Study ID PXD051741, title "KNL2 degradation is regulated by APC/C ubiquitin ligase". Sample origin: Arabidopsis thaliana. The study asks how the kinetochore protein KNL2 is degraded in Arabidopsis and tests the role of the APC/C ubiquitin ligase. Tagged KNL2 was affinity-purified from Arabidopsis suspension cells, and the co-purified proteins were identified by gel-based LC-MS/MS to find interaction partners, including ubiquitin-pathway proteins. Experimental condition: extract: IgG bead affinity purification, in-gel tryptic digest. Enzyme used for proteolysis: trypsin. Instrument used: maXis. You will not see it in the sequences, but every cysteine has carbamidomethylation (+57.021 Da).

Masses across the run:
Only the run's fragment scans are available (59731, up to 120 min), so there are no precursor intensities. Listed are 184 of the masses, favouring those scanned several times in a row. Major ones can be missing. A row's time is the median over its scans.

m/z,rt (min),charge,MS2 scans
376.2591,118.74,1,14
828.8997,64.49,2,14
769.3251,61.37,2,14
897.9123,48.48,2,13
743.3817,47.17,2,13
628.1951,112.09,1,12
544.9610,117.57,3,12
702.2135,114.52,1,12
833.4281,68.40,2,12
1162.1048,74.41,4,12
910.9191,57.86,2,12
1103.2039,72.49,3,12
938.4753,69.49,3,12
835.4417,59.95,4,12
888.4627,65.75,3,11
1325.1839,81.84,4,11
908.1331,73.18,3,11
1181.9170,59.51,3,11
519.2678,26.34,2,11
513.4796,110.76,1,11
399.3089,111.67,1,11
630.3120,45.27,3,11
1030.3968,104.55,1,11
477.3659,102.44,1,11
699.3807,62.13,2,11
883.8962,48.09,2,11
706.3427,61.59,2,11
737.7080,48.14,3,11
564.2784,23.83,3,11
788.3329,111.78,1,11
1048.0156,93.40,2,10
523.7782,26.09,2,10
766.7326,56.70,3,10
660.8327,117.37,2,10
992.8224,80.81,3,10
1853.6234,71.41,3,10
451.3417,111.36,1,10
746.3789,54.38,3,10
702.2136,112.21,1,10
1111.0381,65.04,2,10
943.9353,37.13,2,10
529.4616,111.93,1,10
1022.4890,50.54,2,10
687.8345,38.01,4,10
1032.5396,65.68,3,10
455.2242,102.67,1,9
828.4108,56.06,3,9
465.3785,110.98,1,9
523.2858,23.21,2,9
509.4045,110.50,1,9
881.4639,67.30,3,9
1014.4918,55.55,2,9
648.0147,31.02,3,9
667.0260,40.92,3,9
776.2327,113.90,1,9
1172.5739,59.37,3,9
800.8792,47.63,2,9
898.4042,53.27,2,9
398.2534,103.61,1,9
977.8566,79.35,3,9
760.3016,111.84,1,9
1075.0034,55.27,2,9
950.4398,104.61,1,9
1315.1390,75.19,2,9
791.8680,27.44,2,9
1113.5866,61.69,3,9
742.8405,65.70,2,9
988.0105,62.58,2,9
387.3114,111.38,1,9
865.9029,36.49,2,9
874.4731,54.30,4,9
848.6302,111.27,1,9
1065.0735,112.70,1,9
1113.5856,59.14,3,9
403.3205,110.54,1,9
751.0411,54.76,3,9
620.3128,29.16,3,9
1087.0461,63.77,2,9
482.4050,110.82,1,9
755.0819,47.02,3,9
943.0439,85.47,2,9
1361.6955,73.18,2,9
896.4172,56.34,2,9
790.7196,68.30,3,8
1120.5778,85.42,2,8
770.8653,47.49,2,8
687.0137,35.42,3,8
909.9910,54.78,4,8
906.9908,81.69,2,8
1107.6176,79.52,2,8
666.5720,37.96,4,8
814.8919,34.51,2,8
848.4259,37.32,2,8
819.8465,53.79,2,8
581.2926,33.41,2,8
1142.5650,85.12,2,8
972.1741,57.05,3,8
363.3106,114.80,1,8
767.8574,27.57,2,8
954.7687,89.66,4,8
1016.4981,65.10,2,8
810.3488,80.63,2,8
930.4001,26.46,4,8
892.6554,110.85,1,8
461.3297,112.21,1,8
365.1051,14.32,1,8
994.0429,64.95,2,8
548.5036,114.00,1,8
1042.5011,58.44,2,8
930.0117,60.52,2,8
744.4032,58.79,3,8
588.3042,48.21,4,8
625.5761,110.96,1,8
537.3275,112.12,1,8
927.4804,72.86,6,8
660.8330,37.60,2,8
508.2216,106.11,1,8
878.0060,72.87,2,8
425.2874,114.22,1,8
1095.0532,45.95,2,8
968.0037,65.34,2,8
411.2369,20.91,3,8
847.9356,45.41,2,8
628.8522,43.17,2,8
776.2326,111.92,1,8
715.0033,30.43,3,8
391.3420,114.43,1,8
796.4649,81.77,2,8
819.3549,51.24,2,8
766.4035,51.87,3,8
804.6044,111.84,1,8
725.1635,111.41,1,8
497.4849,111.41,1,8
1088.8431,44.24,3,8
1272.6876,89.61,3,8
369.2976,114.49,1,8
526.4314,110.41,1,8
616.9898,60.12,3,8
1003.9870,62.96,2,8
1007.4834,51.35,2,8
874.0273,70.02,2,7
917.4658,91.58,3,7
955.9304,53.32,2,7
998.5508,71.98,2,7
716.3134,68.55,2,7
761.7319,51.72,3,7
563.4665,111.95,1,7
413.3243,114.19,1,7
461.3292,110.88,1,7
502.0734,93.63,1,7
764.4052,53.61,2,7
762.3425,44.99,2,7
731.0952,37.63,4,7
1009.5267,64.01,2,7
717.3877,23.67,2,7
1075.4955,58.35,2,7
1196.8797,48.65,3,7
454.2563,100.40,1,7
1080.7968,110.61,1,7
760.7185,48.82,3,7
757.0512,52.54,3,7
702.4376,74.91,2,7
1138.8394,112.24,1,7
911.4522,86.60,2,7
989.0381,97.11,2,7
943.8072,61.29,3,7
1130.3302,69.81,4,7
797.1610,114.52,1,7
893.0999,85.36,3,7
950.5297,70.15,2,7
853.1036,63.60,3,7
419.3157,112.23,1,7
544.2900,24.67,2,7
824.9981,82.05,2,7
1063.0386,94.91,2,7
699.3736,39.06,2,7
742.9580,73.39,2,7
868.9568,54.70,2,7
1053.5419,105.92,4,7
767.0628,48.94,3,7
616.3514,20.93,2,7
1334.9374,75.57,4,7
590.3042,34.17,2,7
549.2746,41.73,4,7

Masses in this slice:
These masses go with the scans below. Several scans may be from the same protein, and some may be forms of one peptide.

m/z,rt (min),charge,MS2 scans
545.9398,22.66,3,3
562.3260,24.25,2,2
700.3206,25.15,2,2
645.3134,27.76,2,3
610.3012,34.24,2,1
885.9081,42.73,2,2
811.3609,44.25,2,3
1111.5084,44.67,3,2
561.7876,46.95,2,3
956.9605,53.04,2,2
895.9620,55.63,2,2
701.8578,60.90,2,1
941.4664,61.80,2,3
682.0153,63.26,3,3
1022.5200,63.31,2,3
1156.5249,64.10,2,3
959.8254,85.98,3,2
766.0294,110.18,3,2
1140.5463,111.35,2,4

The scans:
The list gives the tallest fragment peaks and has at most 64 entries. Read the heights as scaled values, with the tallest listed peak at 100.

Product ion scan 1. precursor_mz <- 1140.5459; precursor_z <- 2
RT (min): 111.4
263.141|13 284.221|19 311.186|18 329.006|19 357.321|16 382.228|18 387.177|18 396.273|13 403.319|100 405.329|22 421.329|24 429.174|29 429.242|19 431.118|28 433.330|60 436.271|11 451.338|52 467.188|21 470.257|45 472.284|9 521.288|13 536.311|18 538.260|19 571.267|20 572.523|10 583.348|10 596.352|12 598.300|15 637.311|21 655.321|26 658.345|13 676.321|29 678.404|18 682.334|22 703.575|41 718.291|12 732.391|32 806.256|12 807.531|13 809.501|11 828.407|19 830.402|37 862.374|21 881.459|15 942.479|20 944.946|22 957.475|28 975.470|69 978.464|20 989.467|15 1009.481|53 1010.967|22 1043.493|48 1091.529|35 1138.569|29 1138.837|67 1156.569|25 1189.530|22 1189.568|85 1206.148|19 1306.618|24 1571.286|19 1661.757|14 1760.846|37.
Interpreted peaks:
263.141 y2 +LM
732.391 y6
1091.529 y9 +TEE
862.374 b7
975.470 b8 +I
1189.568 b10 +DV
1661.757 b14
1760.846 b15 +V
957.475 b8-H2O
Interpretation: EVEFEDLIDVTEEIVQELM
Conf.: 0.90
Source protein: Eukaryotic translation initiation factor 3 subunit B (AXX17_At5g25740, A0A178UL74)

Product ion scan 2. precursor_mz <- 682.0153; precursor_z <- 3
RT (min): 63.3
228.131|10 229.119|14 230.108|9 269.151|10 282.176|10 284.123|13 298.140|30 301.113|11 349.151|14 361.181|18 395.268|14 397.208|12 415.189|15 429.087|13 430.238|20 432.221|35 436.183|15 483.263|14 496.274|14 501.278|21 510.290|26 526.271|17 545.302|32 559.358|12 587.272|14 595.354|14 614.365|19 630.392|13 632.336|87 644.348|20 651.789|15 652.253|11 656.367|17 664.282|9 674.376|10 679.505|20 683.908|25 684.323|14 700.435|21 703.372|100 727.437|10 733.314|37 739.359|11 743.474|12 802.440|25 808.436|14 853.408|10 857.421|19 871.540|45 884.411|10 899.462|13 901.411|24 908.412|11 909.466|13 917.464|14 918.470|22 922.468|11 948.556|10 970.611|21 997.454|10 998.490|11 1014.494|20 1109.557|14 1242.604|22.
Interpreted peaks:
361.181 y3 +ADR
432.221 y4 +A
545.302 y5 +I
632.336 y6 +S
703.372 y7 +A
802.440 y8 +V
917.464 y9 +D
656.367 y13²⁺
349.151 b3 +SFN
436.183 b4 +S
733.314 b7 +PAE
901.411 b9 +PA
1014.494 b10 +L
1242.604 b12 +LD
415.189 y4-NH3
899.462 y9-H2O
997.454 b10-NH3
1109.557 b11-H2O
229.119 LD internal
298.140 PAE internal
395.268 PALL internal
510.290 PALLD internal
Interpretation: SFNSPAEPALLDVASIAADR
Conf.: 0.99
Source protein: Protein transport protein SEC23 E (SEC23E, Q9LUG1)

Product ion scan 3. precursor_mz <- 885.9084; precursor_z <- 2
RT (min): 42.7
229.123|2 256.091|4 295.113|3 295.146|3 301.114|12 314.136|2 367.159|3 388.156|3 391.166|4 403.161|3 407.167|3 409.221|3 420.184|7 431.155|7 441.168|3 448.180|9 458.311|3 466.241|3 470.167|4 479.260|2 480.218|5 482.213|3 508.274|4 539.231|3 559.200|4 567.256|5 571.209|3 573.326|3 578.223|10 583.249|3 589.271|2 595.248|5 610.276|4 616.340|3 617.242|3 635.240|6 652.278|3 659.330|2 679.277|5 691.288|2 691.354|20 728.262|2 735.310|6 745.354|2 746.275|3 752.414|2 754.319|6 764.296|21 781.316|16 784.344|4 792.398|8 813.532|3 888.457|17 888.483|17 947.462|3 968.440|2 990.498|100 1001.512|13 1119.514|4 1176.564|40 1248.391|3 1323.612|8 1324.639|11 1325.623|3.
Interpreted peaks:
466.241 y4
691.354 y6 +PQ
792.398 y7 +T
990.498 y9 +PT
1176.564 y11 +GE
301.114 b3 +GNE
448.180 b4 +F
595.248 b5 +F
652.278 b6 +G
781.316 b7 +E
431.155 b4-NH3
578.223 b5-NH3
635.240 b6-NH3
764.296 b7-NH3
567.256 a5
295.146 FF internal
Interpretation: GNEFFGEPTTPQYGAR
Conf.: 0.98
Source protein: Kinesin-like protein KIN-13B (KIN13B, Q940Y8)

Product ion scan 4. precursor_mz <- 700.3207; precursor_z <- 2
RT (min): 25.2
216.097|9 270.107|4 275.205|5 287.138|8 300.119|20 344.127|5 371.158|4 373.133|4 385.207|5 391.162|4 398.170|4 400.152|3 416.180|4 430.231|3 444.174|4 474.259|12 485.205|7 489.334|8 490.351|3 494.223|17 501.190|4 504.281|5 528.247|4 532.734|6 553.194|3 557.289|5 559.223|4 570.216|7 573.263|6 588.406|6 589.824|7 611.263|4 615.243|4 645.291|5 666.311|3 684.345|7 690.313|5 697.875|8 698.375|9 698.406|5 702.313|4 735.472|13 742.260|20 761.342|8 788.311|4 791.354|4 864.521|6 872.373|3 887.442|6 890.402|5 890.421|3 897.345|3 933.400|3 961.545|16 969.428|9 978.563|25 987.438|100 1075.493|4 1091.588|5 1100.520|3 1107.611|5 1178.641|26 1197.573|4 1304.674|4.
Interpreted peaks:
761.342 y7
987.438 y9 +PE
494.223 y9²⁺
1100.520 y10 +L
1197.573 y11 +P
300.119 b3 +SDP
872.373 y8-H2O
969.428 y9-H2O
570.216 PENND internal
Interpretation: SDPLPENNDGDVK
Conf.: 0.90
Source protein: Protein disulfide isomerase-like 1-3 (PDIL1-3, Q8VX13)

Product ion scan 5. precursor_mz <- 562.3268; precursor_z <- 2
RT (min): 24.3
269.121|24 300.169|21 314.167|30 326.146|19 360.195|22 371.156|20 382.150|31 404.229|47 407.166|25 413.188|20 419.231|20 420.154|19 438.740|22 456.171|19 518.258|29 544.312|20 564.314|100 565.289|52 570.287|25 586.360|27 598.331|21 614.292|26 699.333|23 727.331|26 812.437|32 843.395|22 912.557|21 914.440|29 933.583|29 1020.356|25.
Interpreted peaks:
586.360 y7
912.557 y11
269.121 b4
326.146 b5 +G
Interpretation: GPGGGVIAAVVIGG
Conf.: 0.70
Source protein: Prohibitin-6, mitochondrial (PHB6, Q9SIL6), if the peptide is right

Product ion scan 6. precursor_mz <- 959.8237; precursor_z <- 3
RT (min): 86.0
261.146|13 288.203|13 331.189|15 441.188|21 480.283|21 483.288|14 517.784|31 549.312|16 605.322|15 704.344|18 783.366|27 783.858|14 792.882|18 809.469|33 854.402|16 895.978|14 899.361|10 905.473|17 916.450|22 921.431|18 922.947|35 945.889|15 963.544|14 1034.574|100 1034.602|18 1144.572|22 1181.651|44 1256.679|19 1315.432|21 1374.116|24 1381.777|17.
Interpreted peaks:
288.203 y2 +LR
549.312 y4 +FN
809.469 y6 +FI
1034.574 y8 +PQ
517.784 y8²⁺
1181.651 y9 +F
1381.777 y11 +SL
783.366 b14-H2O²⁺
783.858 b14-NH3²⁺
Interpretation: KDDPASFTLNPYFSLFPQFIFNLR
Conf.: 0.90
Source protein: Protein transport protein SEC23 E (SEC23E, Q9LUG1)

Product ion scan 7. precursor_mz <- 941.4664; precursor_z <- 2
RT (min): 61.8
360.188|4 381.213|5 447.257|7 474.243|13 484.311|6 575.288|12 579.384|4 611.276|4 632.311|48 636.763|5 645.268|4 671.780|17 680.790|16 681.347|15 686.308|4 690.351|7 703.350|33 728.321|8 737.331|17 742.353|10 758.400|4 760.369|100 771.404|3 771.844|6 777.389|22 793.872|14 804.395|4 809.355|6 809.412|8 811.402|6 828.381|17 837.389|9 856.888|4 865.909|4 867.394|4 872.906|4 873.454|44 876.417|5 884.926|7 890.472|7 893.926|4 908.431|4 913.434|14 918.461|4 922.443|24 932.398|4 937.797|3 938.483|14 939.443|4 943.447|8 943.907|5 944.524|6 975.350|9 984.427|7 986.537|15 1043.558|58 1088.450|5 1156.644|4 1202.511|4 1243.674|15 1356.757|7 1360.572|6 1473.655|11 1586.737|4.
Interpreted peaks:
681.347 y6
809.412 y7 +Q
611.276 b6-H2O
811.402 b8-H2O
Interpretation: ENISNATVMIQPSLTTY
Conf.: 0.60
Source protein: Protein transport protein SEC23 E (SEC23E, Q9LUG1), if the peptide is right

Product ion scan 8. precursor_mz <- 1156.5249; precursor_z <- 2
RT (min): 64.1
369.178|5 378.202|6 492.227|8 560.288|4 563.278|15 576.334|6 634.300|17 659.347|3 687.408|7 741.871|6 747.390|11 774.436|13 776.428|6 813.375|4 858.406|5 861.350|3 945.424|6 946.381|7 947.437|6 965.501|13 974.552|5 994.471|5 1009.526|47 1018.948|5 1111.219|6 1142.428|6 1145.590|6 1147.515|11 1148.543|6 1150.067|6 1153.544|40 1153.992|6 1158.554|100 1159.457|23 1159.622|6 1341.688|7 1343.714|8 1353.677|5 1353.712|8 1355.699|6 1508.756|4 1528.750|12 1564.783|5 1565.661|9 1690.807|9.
Interpreted peaks:
492.227 y4
563.278 y5 +A
634.300 y6 +A
747.390 y7 +L
965.501 y9 +AF
1564.783 y14
861.350 b9
1565.661 b15
947.437 y18-NH3²⁺
1147.515 precursor-H2O²⁺
Interpretation: ENASSGSDLDEELAFLAAEESK
Conf.: 0.90
Source protein: Protein disulfide isomerase-like 1-3 (PDIL1-3, Q8VX13)

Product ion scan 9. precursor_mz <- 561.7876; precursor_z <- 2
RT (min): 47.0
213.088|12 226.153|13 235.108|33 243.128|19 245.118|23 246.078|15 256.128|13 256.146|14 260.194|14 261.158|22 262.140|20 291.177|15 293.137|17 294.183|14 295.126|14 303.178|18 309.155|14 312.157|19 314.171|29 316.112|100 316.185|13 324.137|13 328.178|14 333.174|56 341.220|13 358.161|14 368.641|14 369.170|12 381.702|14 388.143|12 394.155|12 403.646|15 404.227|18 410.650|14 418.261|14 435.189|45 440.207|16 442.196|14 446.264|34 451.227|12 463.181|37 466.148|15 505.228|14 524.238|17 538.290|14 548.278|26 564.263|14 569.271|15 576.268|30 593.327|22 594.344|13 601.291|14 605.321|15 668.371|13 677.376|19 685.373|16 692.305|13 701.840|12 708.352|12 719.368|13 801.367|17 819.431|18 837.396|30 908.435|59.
Interpreted peaks:
262.140 y2 +DK
333.174 y3 +A
446.264 y4 +L
593.327 y5 +F
708.352 y6 +D
837.396 y7 +E
908.435 y8 +A
245.118 y2-NH3
314.171 LAE internal
316.112 AED internal
463.181 AEDF internal
505.228 EDFL internal
Interpretation: TLAEDFLADK
Conf.: 0.99
Source protein: Protein disulfide isomerase-like 1-3 (PDIL1-3, Q8VX13)

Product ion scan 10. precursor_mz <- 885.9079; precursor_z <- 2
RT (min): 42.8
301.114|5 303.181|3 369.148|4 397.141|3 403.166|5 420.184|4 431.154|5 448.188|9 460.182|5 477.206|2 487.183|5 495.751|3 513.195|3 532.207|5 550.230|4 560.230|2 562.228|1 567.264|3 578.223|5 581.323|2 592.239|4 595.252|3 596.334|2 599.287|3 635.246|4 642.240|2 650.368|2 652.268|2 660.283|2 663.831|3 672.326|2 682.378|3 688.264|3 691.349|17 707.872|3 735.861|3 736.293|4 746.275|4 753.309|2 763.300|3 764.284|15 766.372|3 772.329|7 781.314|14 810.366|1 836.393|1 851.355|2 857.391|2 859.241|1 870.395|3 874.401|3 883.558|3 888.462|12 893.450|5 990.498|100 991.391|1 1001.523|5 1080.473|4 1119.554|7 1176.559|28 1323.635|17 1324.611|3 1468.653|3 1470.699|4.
Same precursor as scan 3 and at about the same time. Recurring here: scan 3's b3, b4, b5, b6, b7, y6, y9 and y11.
Interpreted peaks:
303.181 y3 +GAR
691.349 y6 +PQY
893.450 y8 +TT
990.498 y9 +P
495.751 y9²⁺
1119.554 y10 +E
1176.559 y11 +G
1323.635 y12 +F
1470.699 y13 +F
735.861 y13²⁺
857.391 y15²⁺ +NE
301.114 b3 +GNE
448.188 b4 +F
595.252 b5 +F
652.268 b6 +G
781.314 b7 +E
1080.473 b10 +PTT
1468.653 b13 +PQY
431.154 b4-NH3
578.223 b5-NH3
635.246 b6-NH3
763.300 b7-H2O
764.284 b7-NH3
Interpretation: GNEFFGEPTTPQYGAR
Conf.: 0.99
Source protein: Kinesin-like protein KIN-13B (KIN13B, Q940Y8)

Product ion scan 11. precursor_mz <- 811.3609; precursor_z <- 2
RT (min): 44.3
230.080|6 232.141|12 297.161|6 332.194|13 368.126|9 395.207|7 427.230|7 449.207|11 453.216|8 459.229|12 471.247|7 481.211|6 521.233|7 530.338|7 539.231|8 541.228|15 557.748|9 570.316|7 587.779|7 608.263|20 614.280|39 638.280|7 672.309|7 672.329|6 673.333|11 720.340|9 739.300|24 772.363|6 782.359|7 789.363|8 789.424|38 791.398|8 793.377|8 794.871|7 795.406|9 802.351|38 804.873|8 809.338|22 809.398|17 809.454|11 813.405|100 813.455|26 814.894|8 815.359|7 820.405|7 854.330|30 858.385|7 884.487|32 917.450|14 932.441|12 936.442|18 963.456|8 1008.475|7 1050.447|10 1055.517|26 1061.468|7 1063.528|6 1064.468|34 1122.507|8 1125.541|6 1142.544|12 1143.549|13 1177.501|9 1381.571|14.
Interpreted peaks:
232.141 y2 +GR
521.233 y5 +SSN[Deamidated]
608.263 y6 +S
739.300 y7 +M
854.330 y8 +D
1064.468 y10 +PL
541.228 b5-NH3
638.280 b6-NH3
802.351 precursor-H2O²⁺
Interpretation: QLSDNPLDMSSSN[Deamidated]GR
Conf.: 0.80
Source protein: Kinesin-like protein KIN-13B (KIN13B, Q940Y8), if the peptide is right

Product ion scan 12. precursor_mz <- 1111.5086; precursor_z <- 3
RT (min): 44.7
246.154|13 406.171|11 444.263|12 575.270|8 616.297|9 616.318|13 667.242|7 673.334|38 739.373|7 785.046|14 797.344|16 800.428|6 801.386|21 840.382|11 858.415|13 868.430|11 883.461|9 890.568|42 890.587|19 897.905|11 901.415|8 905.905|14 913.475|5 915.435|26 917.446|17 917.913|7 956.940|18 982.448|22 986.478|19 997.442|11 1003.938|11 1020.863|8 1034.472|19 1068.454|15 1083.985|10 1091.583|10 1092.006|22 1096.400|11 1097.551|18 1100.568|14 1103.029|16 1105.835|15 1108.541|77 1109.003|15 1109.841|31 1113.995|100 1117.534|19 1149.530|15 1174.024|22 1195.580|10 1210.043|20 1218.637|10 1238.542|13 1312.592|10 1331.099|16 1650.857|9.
Interpreted peaks:
246.154 y2 +AR
801.386 y9
858.415 y10 +G
915.435 y11 +G
986.478 y12 +A
1149.530 y13 +Y
575.270 y13²⁺
1312.592 y14 +Y
1003.938 y21²⁺
1210.043 y24²⁺ +HFQ
616.318 b5
673.334 b6 +G
982.448 b17²⁺
1174.024 b20²⁺ +GYY
1083.985 b19-NH3²⁺
1105.835 precursor-NH3³⁺
Interpretation: WLQSTGLQHFQSSANDYGYYAGGQGGGGQAAR
Conf.: 0.90
Source protein: Kinesin-like protein KIN-13B (KIN13B, Q940Y8)

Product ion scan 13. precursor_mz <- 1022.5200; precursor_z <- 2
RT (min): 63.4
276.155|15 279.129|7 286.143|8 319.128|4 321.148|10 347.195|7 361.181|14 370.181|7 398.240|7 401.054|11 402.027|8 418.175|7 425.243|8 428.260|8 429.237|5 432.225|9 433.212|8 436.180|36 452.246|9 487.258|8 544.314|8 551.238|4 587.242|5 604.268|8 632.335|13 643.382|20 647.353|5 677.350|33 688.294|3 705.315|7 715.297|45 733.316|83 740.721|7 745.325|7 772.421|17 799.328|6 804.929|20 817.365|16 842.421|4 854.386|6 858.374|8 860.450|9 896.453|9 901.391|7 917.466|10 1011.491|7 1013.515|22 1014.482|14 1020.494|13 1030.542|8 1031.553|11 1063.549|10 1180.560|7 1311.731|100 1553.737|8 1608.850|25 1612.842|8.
Same neutral mass as scan 2, in a different charge state and at about the same time. Shared peaks include scan 2's b4, b7, b9, b10, y3, y4, y6 and y9.
Interpreted peaks:
361.181 y3 +ADR
432.225 y4 +A
632.335 y6 +SI
917.466 y9 +DVA
1030.542 y10 +L
1311.731 y13 +PAL
1608.850 y16 +PAE
804.929 y16²⁺
436.180 b4
604.268 b6 +PA
733.316 b7 +E
901.391 b9 +PA
1014.482 b10 +L
1612.842 b16
647.353 y13-H2O²⁺
896.453 y18-H2O²⁺
418.175 b4-H2O
587.242 b6-NH3
715.297 b7-H2O
321.148 a3
705.315 a7
1013.515 precursor-H2O²⁺
Interpretation: SFNSPAEPALLDVASIAADR
Conf.: 0.90
Source protein: Protein transport protein SEC23 E (SEC23E, Q9LUG1)

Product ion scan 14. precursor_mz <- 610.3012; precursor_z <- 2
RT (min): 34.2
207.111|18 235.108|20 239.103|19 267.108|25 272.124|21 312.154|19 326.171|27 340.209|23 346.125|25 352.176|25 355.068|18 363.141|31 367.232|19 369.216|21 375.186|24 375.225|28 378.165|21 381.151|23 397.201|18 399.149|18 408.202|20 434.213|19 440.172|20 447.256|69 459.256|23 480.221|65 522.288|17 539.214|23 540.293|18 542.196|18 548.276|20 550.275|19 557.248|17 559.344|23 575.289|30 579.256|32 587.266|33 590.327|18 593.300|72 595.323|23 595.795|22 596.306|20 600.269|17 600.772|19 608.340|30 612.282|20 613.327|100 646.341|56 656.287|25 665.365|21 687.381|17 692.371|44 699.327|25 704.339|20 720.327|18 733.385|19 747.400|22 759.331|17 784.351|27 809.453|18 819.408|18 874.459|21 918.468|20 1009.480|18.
Interpreted peaks:
239.103 y2 +GY
267.108 b2 +EH
381.151 b3 +N
480.221 b4 +V
593.300 b5 +L
692.371 b6 +V
363.141 b3-H2O
575.289 b5-H2O
Interpretation: EHNVLVSTTGY
Conf.: 0.99
Source protein: Kinesin-like protein KIN-13B (KIN13B, Q940Y8)

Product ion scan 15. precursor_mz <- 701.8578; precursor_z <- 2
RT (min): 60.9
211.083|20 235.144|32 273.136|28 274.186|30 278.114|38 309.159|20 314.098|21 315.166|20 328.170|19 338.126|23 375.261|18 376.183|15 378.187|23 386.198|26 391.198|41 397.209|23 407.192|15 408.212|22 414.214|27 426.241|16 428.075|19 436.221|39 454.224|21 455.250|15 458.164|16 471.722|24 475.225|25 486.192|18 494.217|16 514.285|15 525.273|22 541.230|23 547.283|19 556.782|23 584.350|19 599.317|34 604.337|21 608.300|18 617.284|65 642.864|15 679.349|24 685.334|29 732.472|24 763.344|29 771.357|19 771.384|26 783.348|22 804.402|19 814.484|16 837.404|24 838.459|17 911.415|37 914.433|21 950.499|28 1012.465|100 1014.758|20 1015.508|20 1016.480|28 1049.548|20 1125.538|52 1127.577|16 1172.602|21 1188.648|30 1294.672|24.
Interpreted peaks: none
Interpretation: no reliable match

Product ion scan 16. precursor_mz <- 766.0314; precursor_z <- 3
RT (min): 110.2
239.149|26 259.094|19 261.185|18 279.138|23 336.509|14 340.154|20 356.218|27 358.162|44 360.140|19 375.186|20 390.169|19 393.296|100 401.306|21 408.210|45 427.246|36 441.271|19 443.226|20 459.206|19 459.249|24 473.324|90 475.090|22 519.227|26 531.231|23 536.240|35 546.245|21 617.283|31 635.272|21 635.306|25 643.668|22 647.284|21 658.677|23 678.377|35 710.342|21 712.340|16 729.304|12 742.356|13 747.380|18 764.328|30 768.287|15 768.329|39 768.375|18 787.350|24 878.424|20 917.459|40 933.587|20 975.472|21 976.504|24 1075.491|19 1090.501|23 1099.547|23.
Interpreted peaks:
279.138 y2 +LM[Oxidation]
536.240 y4 +QE
635.306 y5 +V
358.162 b3 +EVE
975.472 b8
1090.501 b9 +D
390.169 y3-H2O
340.154 b3-H2O
Interpretation: EVEFEDLIDVTEEIVQELM[Oxidation]
Conf.: 0.90
Source protein: Eukaryotic translation initiation factor 3 subunit B (AXX17_At5g25740, A0A178UL74)

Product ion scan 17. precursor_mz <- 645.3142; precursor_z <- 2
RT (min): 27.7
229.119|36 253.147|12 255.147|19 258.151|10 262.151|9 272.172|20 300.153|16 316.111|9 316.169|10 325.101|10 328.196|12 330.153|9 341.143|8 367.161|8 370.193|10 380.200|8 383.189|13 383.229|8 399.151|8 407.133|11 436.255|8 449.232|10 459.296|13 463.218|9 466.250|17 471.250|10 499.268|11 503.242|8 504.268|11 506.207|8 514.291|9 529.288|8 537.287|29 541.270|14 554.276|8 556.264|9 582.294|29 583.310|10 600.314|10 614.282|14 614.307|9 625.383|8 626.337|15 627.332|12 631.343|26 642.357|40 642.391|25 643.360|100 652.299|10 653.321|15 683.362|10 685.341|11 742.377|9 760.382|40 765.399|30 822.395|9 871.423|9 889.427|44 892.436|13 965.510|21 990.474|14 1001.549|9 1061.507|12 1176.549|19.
Interpreted peaks:
459.296 y4
631.343 y6 +GD
316.169 y6²⁺
760.382 y7 +E
889.427 y8 +E
990.474 y9 +T
1061.507 y10 +A
1176.549 y11 +D
229.119 b2 +ID
300.153 b3 +A
328.196 y3-H2O
614.307 y6-NH3
742.377 y7-H2O
871.423 y8-H2O
383.189 b4-H2O
Interpretation: IDATEEGDLAQK
Conf.: 0.99
Source protein: Protein disulfide isomerase-like 1-3 (PDIL1-3, Q8VX13)

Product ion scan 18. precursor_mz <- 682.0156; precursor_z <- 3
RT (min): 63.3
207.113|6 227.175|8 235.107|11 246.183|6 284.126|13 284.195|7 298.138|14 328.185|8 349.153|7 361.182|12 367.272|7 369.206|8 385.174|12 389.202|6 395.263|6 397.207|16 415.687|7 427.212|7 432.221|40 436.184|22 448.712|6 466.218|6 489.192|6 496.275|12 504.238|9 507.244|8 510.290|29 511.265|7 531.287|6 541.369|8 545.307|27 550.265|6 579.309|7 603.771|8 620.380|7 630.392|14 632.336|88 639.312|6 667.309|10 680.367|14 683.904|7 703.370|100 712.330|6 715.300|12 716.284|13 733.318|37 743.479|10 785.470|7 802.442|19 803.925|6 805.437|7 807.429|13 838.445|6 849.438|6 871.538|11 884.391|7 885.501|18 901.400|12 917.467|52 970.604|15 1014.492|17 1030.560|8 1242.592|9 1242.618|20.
The same neutral mass as scan 13, in a different charge state and at about the same time. Shared peaks include scan 13's b7, b9, b10, y3, y4, y6, y9 and y10.
Interpreted peaks:
361.182 y3 +ADR
432.221 y4 +A
545.307 y5 +I
632.336 y6 +S
703.370 y7 +A
802.442 y8 +V
917.467 y9 +D
1030.560 y10 +L
235.107 b2 +SF
349.153 b3 +N
436.184 b4 +S
733.318 b7 +PAE
901.400 b9 +PA
1014.492 b10 +L
1242.592 b12 +LD
715.300 b7-H2O
716.284 b7-NH3
884.391 b9-NH3
207.113 a2
227.175 LL internal
298.138 PAE internal
328.185 LDV internal
385.174 SPAE internal
395.263 PALL internal
510.290 PALLD internal
Interpretation: SFNSPAEPALLDVASIAADR
Conf.: 0.99
Source protein: Protein transport protein SEC23 E (SEC23E, Q9LUG1)

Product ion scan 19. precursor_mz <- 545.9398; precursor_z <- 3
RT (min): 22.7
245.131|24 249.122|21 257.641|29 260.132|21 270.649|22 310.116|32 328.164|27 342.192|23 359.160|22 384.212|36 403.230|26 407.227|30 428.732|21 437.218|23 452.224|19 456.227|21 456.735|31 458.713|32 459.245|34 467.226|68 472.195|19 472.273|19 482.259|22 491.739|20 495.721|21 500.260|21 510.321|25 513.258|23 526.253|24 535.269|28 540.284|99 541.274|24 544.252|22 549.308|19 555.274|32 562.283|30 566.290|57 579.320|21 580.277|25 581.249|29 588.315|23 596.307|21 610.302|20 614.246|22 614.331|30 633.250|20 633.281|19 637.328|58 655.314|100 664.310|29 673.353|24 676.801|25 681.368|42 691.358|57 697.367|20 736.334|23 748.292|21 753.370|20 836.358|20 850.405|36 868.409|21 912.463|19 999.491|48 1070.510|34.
Interpreted peaks:
403.230 y3 +EVR
540.284 y4 +H
270.649 y4²⁺
655.314 y5 +D
328.164 y5²⁺
912.463 y8 +GSL
456.735 y8²⁺
999.491 y9 +S
1070.510 y10 +A
467.226 b4
566.290 b5 +V
637.328 b6 +A
868.409 b9 +SGS
491.739 y9-NH3²⁺
697.367 y13-H2O²⁺
850.405 b9-H2O
Interpretation: HSEIVASGSLDHEVR
Conf.: 0.99
Source protein: F20D22.9 protein (F20D22.9, O64493)

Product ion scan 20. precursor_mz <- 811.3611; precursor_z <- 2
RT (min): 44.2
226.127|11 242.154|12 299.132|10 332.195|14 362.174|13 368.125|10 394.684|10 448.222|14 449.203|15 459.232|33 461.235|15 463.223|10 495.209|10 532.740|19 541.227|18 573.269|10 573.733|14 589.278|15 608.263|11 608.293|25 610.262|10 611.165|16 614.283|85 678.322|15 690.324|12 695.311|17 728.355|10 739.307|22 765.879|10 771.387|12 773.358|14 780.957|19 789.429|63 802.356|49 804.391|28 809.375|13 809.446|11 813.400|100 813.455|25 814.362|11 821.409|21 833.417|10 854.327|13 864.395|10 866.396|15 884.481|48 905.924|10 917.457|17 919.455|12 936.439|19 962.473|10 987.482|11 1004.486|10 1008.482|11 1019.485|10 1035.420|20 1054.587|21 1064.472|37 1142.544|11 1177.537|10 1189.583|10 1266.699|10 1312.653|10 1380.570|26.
Interpreted peaks:
608.263 y6
739.307 y7 +M
854.327 y8 +D
1064.472 y10 +PL
532.740 y10²⁺
1380.570 y13 +SDN
242.154 b2 +QL
541.227 b5-NH3
866.396 b8-NH3
802.356 precursor-H2O²⁺
Interpretation: QLSDNPLDMSSSN[Deamidated]GR
Conf.: 0.70
Source protein: Kinesin-like protein KIN-13B (KIN13B, Q940Y8), if the peptide is right

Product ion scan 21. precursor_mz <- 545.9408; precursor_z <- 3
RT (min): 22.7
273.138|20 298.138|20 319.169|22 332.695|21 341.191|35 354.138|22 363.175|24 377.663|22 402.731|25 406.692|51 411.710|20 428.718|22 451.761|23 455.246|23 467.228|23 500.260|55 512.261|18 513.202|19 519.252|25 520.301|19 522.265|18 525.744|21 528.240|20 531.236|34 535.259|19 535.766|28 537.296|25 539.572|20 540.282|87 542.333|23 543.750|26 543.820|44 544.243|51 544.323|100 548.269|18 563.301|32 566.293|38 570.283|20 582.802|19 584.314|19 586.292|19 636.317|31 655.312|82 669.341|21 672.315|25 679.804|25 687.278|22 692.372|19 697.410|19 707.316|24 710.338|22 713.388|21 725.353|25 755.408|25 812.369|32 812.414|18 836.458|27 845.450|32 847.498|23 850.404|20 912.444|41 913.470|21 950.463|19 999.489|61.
Same precursor as scan 19 and at about the same time. Shared peaks include scan 19's b4, b5, y4, y5, y8 and y9.
Interpreted peaks:
540.282 y4
655.312 y5 +D
912.444 y8 +GSL
999.489 y9 +S
535.766 y10²⁺ +A
354.138 b3 +HSE
467.228 b4 +I
566.293 b5 +V
319.169 b6²⁺ +A
850.404 b9-H2O
Interpretation: HSEIVASGSLDHEVR
Conf.: 0.99
Source protein: F20D22.9 protein (F20D22.9, O64493)

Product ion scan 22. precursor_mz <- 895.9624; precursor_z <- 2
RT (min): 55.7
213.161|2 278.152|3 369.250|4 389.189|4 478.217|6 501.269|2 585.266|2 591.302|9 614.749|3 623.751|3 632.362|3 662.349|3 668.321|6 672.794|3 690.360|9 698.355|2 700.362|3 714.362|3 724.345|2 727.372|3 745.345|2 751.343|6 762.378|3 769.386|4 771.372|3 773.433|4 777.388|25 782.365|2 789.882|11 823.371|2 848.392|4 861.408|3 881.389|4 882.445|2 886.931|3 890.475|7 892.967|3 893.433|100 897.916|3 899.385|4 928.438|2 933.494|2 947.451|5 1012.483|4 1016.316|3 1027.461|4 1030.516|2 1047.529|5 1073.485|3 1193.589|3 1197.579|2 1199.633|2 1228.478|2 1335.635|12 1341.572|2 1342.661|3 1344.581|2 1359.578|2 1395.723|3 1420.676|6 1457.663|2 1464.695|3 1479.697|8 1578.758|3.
Interpreted peaks:
478.217 y4
591.302 y5 +L
690.360 y6 +V
1047.529 y9 +DEI
1479.697 y13
1578.758 y14 +V
789.882 y14²⁺
213.161 b2 +VI
369.250 b4 +VG
727.372 b7-NH3
Interpretation: VIVGNNFDEIVLDESK
Conf.: 0.90
Source protein: Protein disulfide isomerase-like 1-3 (PDIL1-3, Q8VX13)

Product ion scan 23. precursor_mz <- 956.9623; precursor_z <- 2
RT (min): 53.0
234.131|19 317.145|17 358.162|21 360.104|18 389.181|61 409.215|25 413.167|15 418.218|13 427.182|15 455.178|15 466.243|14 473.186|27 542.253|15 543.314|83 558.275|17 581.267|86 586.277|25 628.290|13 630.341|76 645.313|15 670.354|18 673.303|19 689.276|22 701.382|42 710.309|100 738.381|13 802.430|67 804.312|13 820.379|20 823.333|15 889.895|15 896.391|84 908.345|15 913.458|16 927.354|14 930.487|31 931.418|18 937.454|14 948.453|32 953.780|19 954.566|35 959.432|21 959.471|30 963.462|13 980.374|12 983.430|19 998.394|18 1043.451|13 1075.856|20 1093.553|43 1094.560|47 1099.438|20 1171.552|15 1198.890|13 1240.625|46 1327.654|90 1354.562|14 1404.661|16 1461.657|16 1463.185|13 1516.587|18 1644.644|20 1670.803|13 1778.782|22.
Interpreted peaks:
543.314 y5
630.341 y6 +S
701.382 y7 +A
802.430 y8 +T
930.487 y9 +Q
1093.553 y10 +Y
1240.625 y11 +F
1327.654 y12 +S
1670.803 y15 +DDL
358.162 b3 +LED
473.186 b4 +D
586.277 b5 +L
673.303 b6 +S
820.379 b7 +F
983.430 b8 +Y
913.458 y9-NH3
455.178 b4-H2O
558.275 a5
645.313 a6
948.453 precursor-NH3²⁺
360.104 EDD internal
1094.560 y10 iso1
Interpretation: LEDDLSFYQTASPDIAK
Conf.: 0.99
Source protein: Protein disulfide isomerase-like 1-3 (PDIL1-3, Q8VX13)

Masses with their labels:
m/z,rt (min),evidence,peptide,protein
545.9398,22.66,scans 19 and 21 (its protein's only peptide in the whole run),HSEIVASGSLDHEVR,F20D22.9 (rests on one peptide)
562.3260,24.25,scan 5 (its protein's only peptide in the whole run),GPGGGVIAAVVIGG (uncertain),"PHB6, if the peptide is right (rests on one peptide)"
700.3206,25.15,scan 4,SDPLPENNDGDVK,PDIL1-3
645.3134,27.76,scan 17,IDATEEGDLAQK,PDIL1-3
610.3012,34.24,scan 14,EHNVLVSTTGY,KIN13B
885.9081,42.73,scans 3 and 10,GNEFFGEPTTPQYGAR,KIN13B
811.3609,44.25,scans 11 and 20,QLSDNPLDMSSSN[Deamidated]GR (uncertain),"KIN13B, if the peptide is right"
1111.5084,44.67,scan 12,WLQSTGLQHFQSSANDYGYYAGGQGGGGQAAR,KIN13B
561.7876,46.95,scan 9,TLAEDFLADK,PDIL1-3
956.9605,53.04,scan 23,LEDDLSFYQTASPDIAK,PDIL1-3
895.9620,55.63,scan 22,VIVGNNFDEIVLDESK,PDIL1-3
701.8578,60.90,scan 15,not assigned,-
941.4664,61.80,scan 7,ENISNATVMIQPSLTTY (uncertain),"SEC23E, if the peptide is right"
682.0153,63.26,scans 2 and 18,SFNSPAEPALLDVASIAADR,SEC23E
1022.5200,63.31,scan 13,SFNSPAEPALLDVASIAADR,SEC23E
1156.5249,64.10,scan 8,ENASSGSDLDEELAFLAAEESK,PDIL1-3
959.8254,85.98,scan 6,KDDPASFTLNPYFSLFPQFIFNLR,SEC23E
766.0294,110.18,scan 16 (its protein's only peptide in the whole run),EVEFEDLIDVTEEIVQELM[Oxidation],Eukaryotic translation initiation factor 3 subunit B (A0A178UL74) (rests on one peptide)
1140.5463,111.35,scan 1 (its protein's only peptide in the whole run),EVEFEDLIDVTEEIVQELM,Eukaryotic translation initiation factor 3 subunit B (A0A178UL74) (rests on one peptide)

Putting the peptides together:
- Scans 2, 6, 13 and 18: 2 peptides of Protein transport protein SEC23 E (SEC23E, Q9LUG1). These scans cover residues 565-588 and 630-649 of its 765 residues. Scan 7 may belong here too.
- Scans 3, 10, 12 and 14: 3 peptides of Kinesin-like protein KIN-13B (KIN13B, Q940Y8). These scans cover residues 32-63, 71-86 and 674-684 of its 684 residues. Scans 11 and 20 may belong here too.
- Scans 4, 8, 9, 17, 22 and 23: 6 peptides of Protein disulfide isomerase-like 1-3 (PDIL1-3, Q8VX13). These scans cover residues 26-47, 154-165, 248-264, 412-421 and 428-456 of its 579 residues.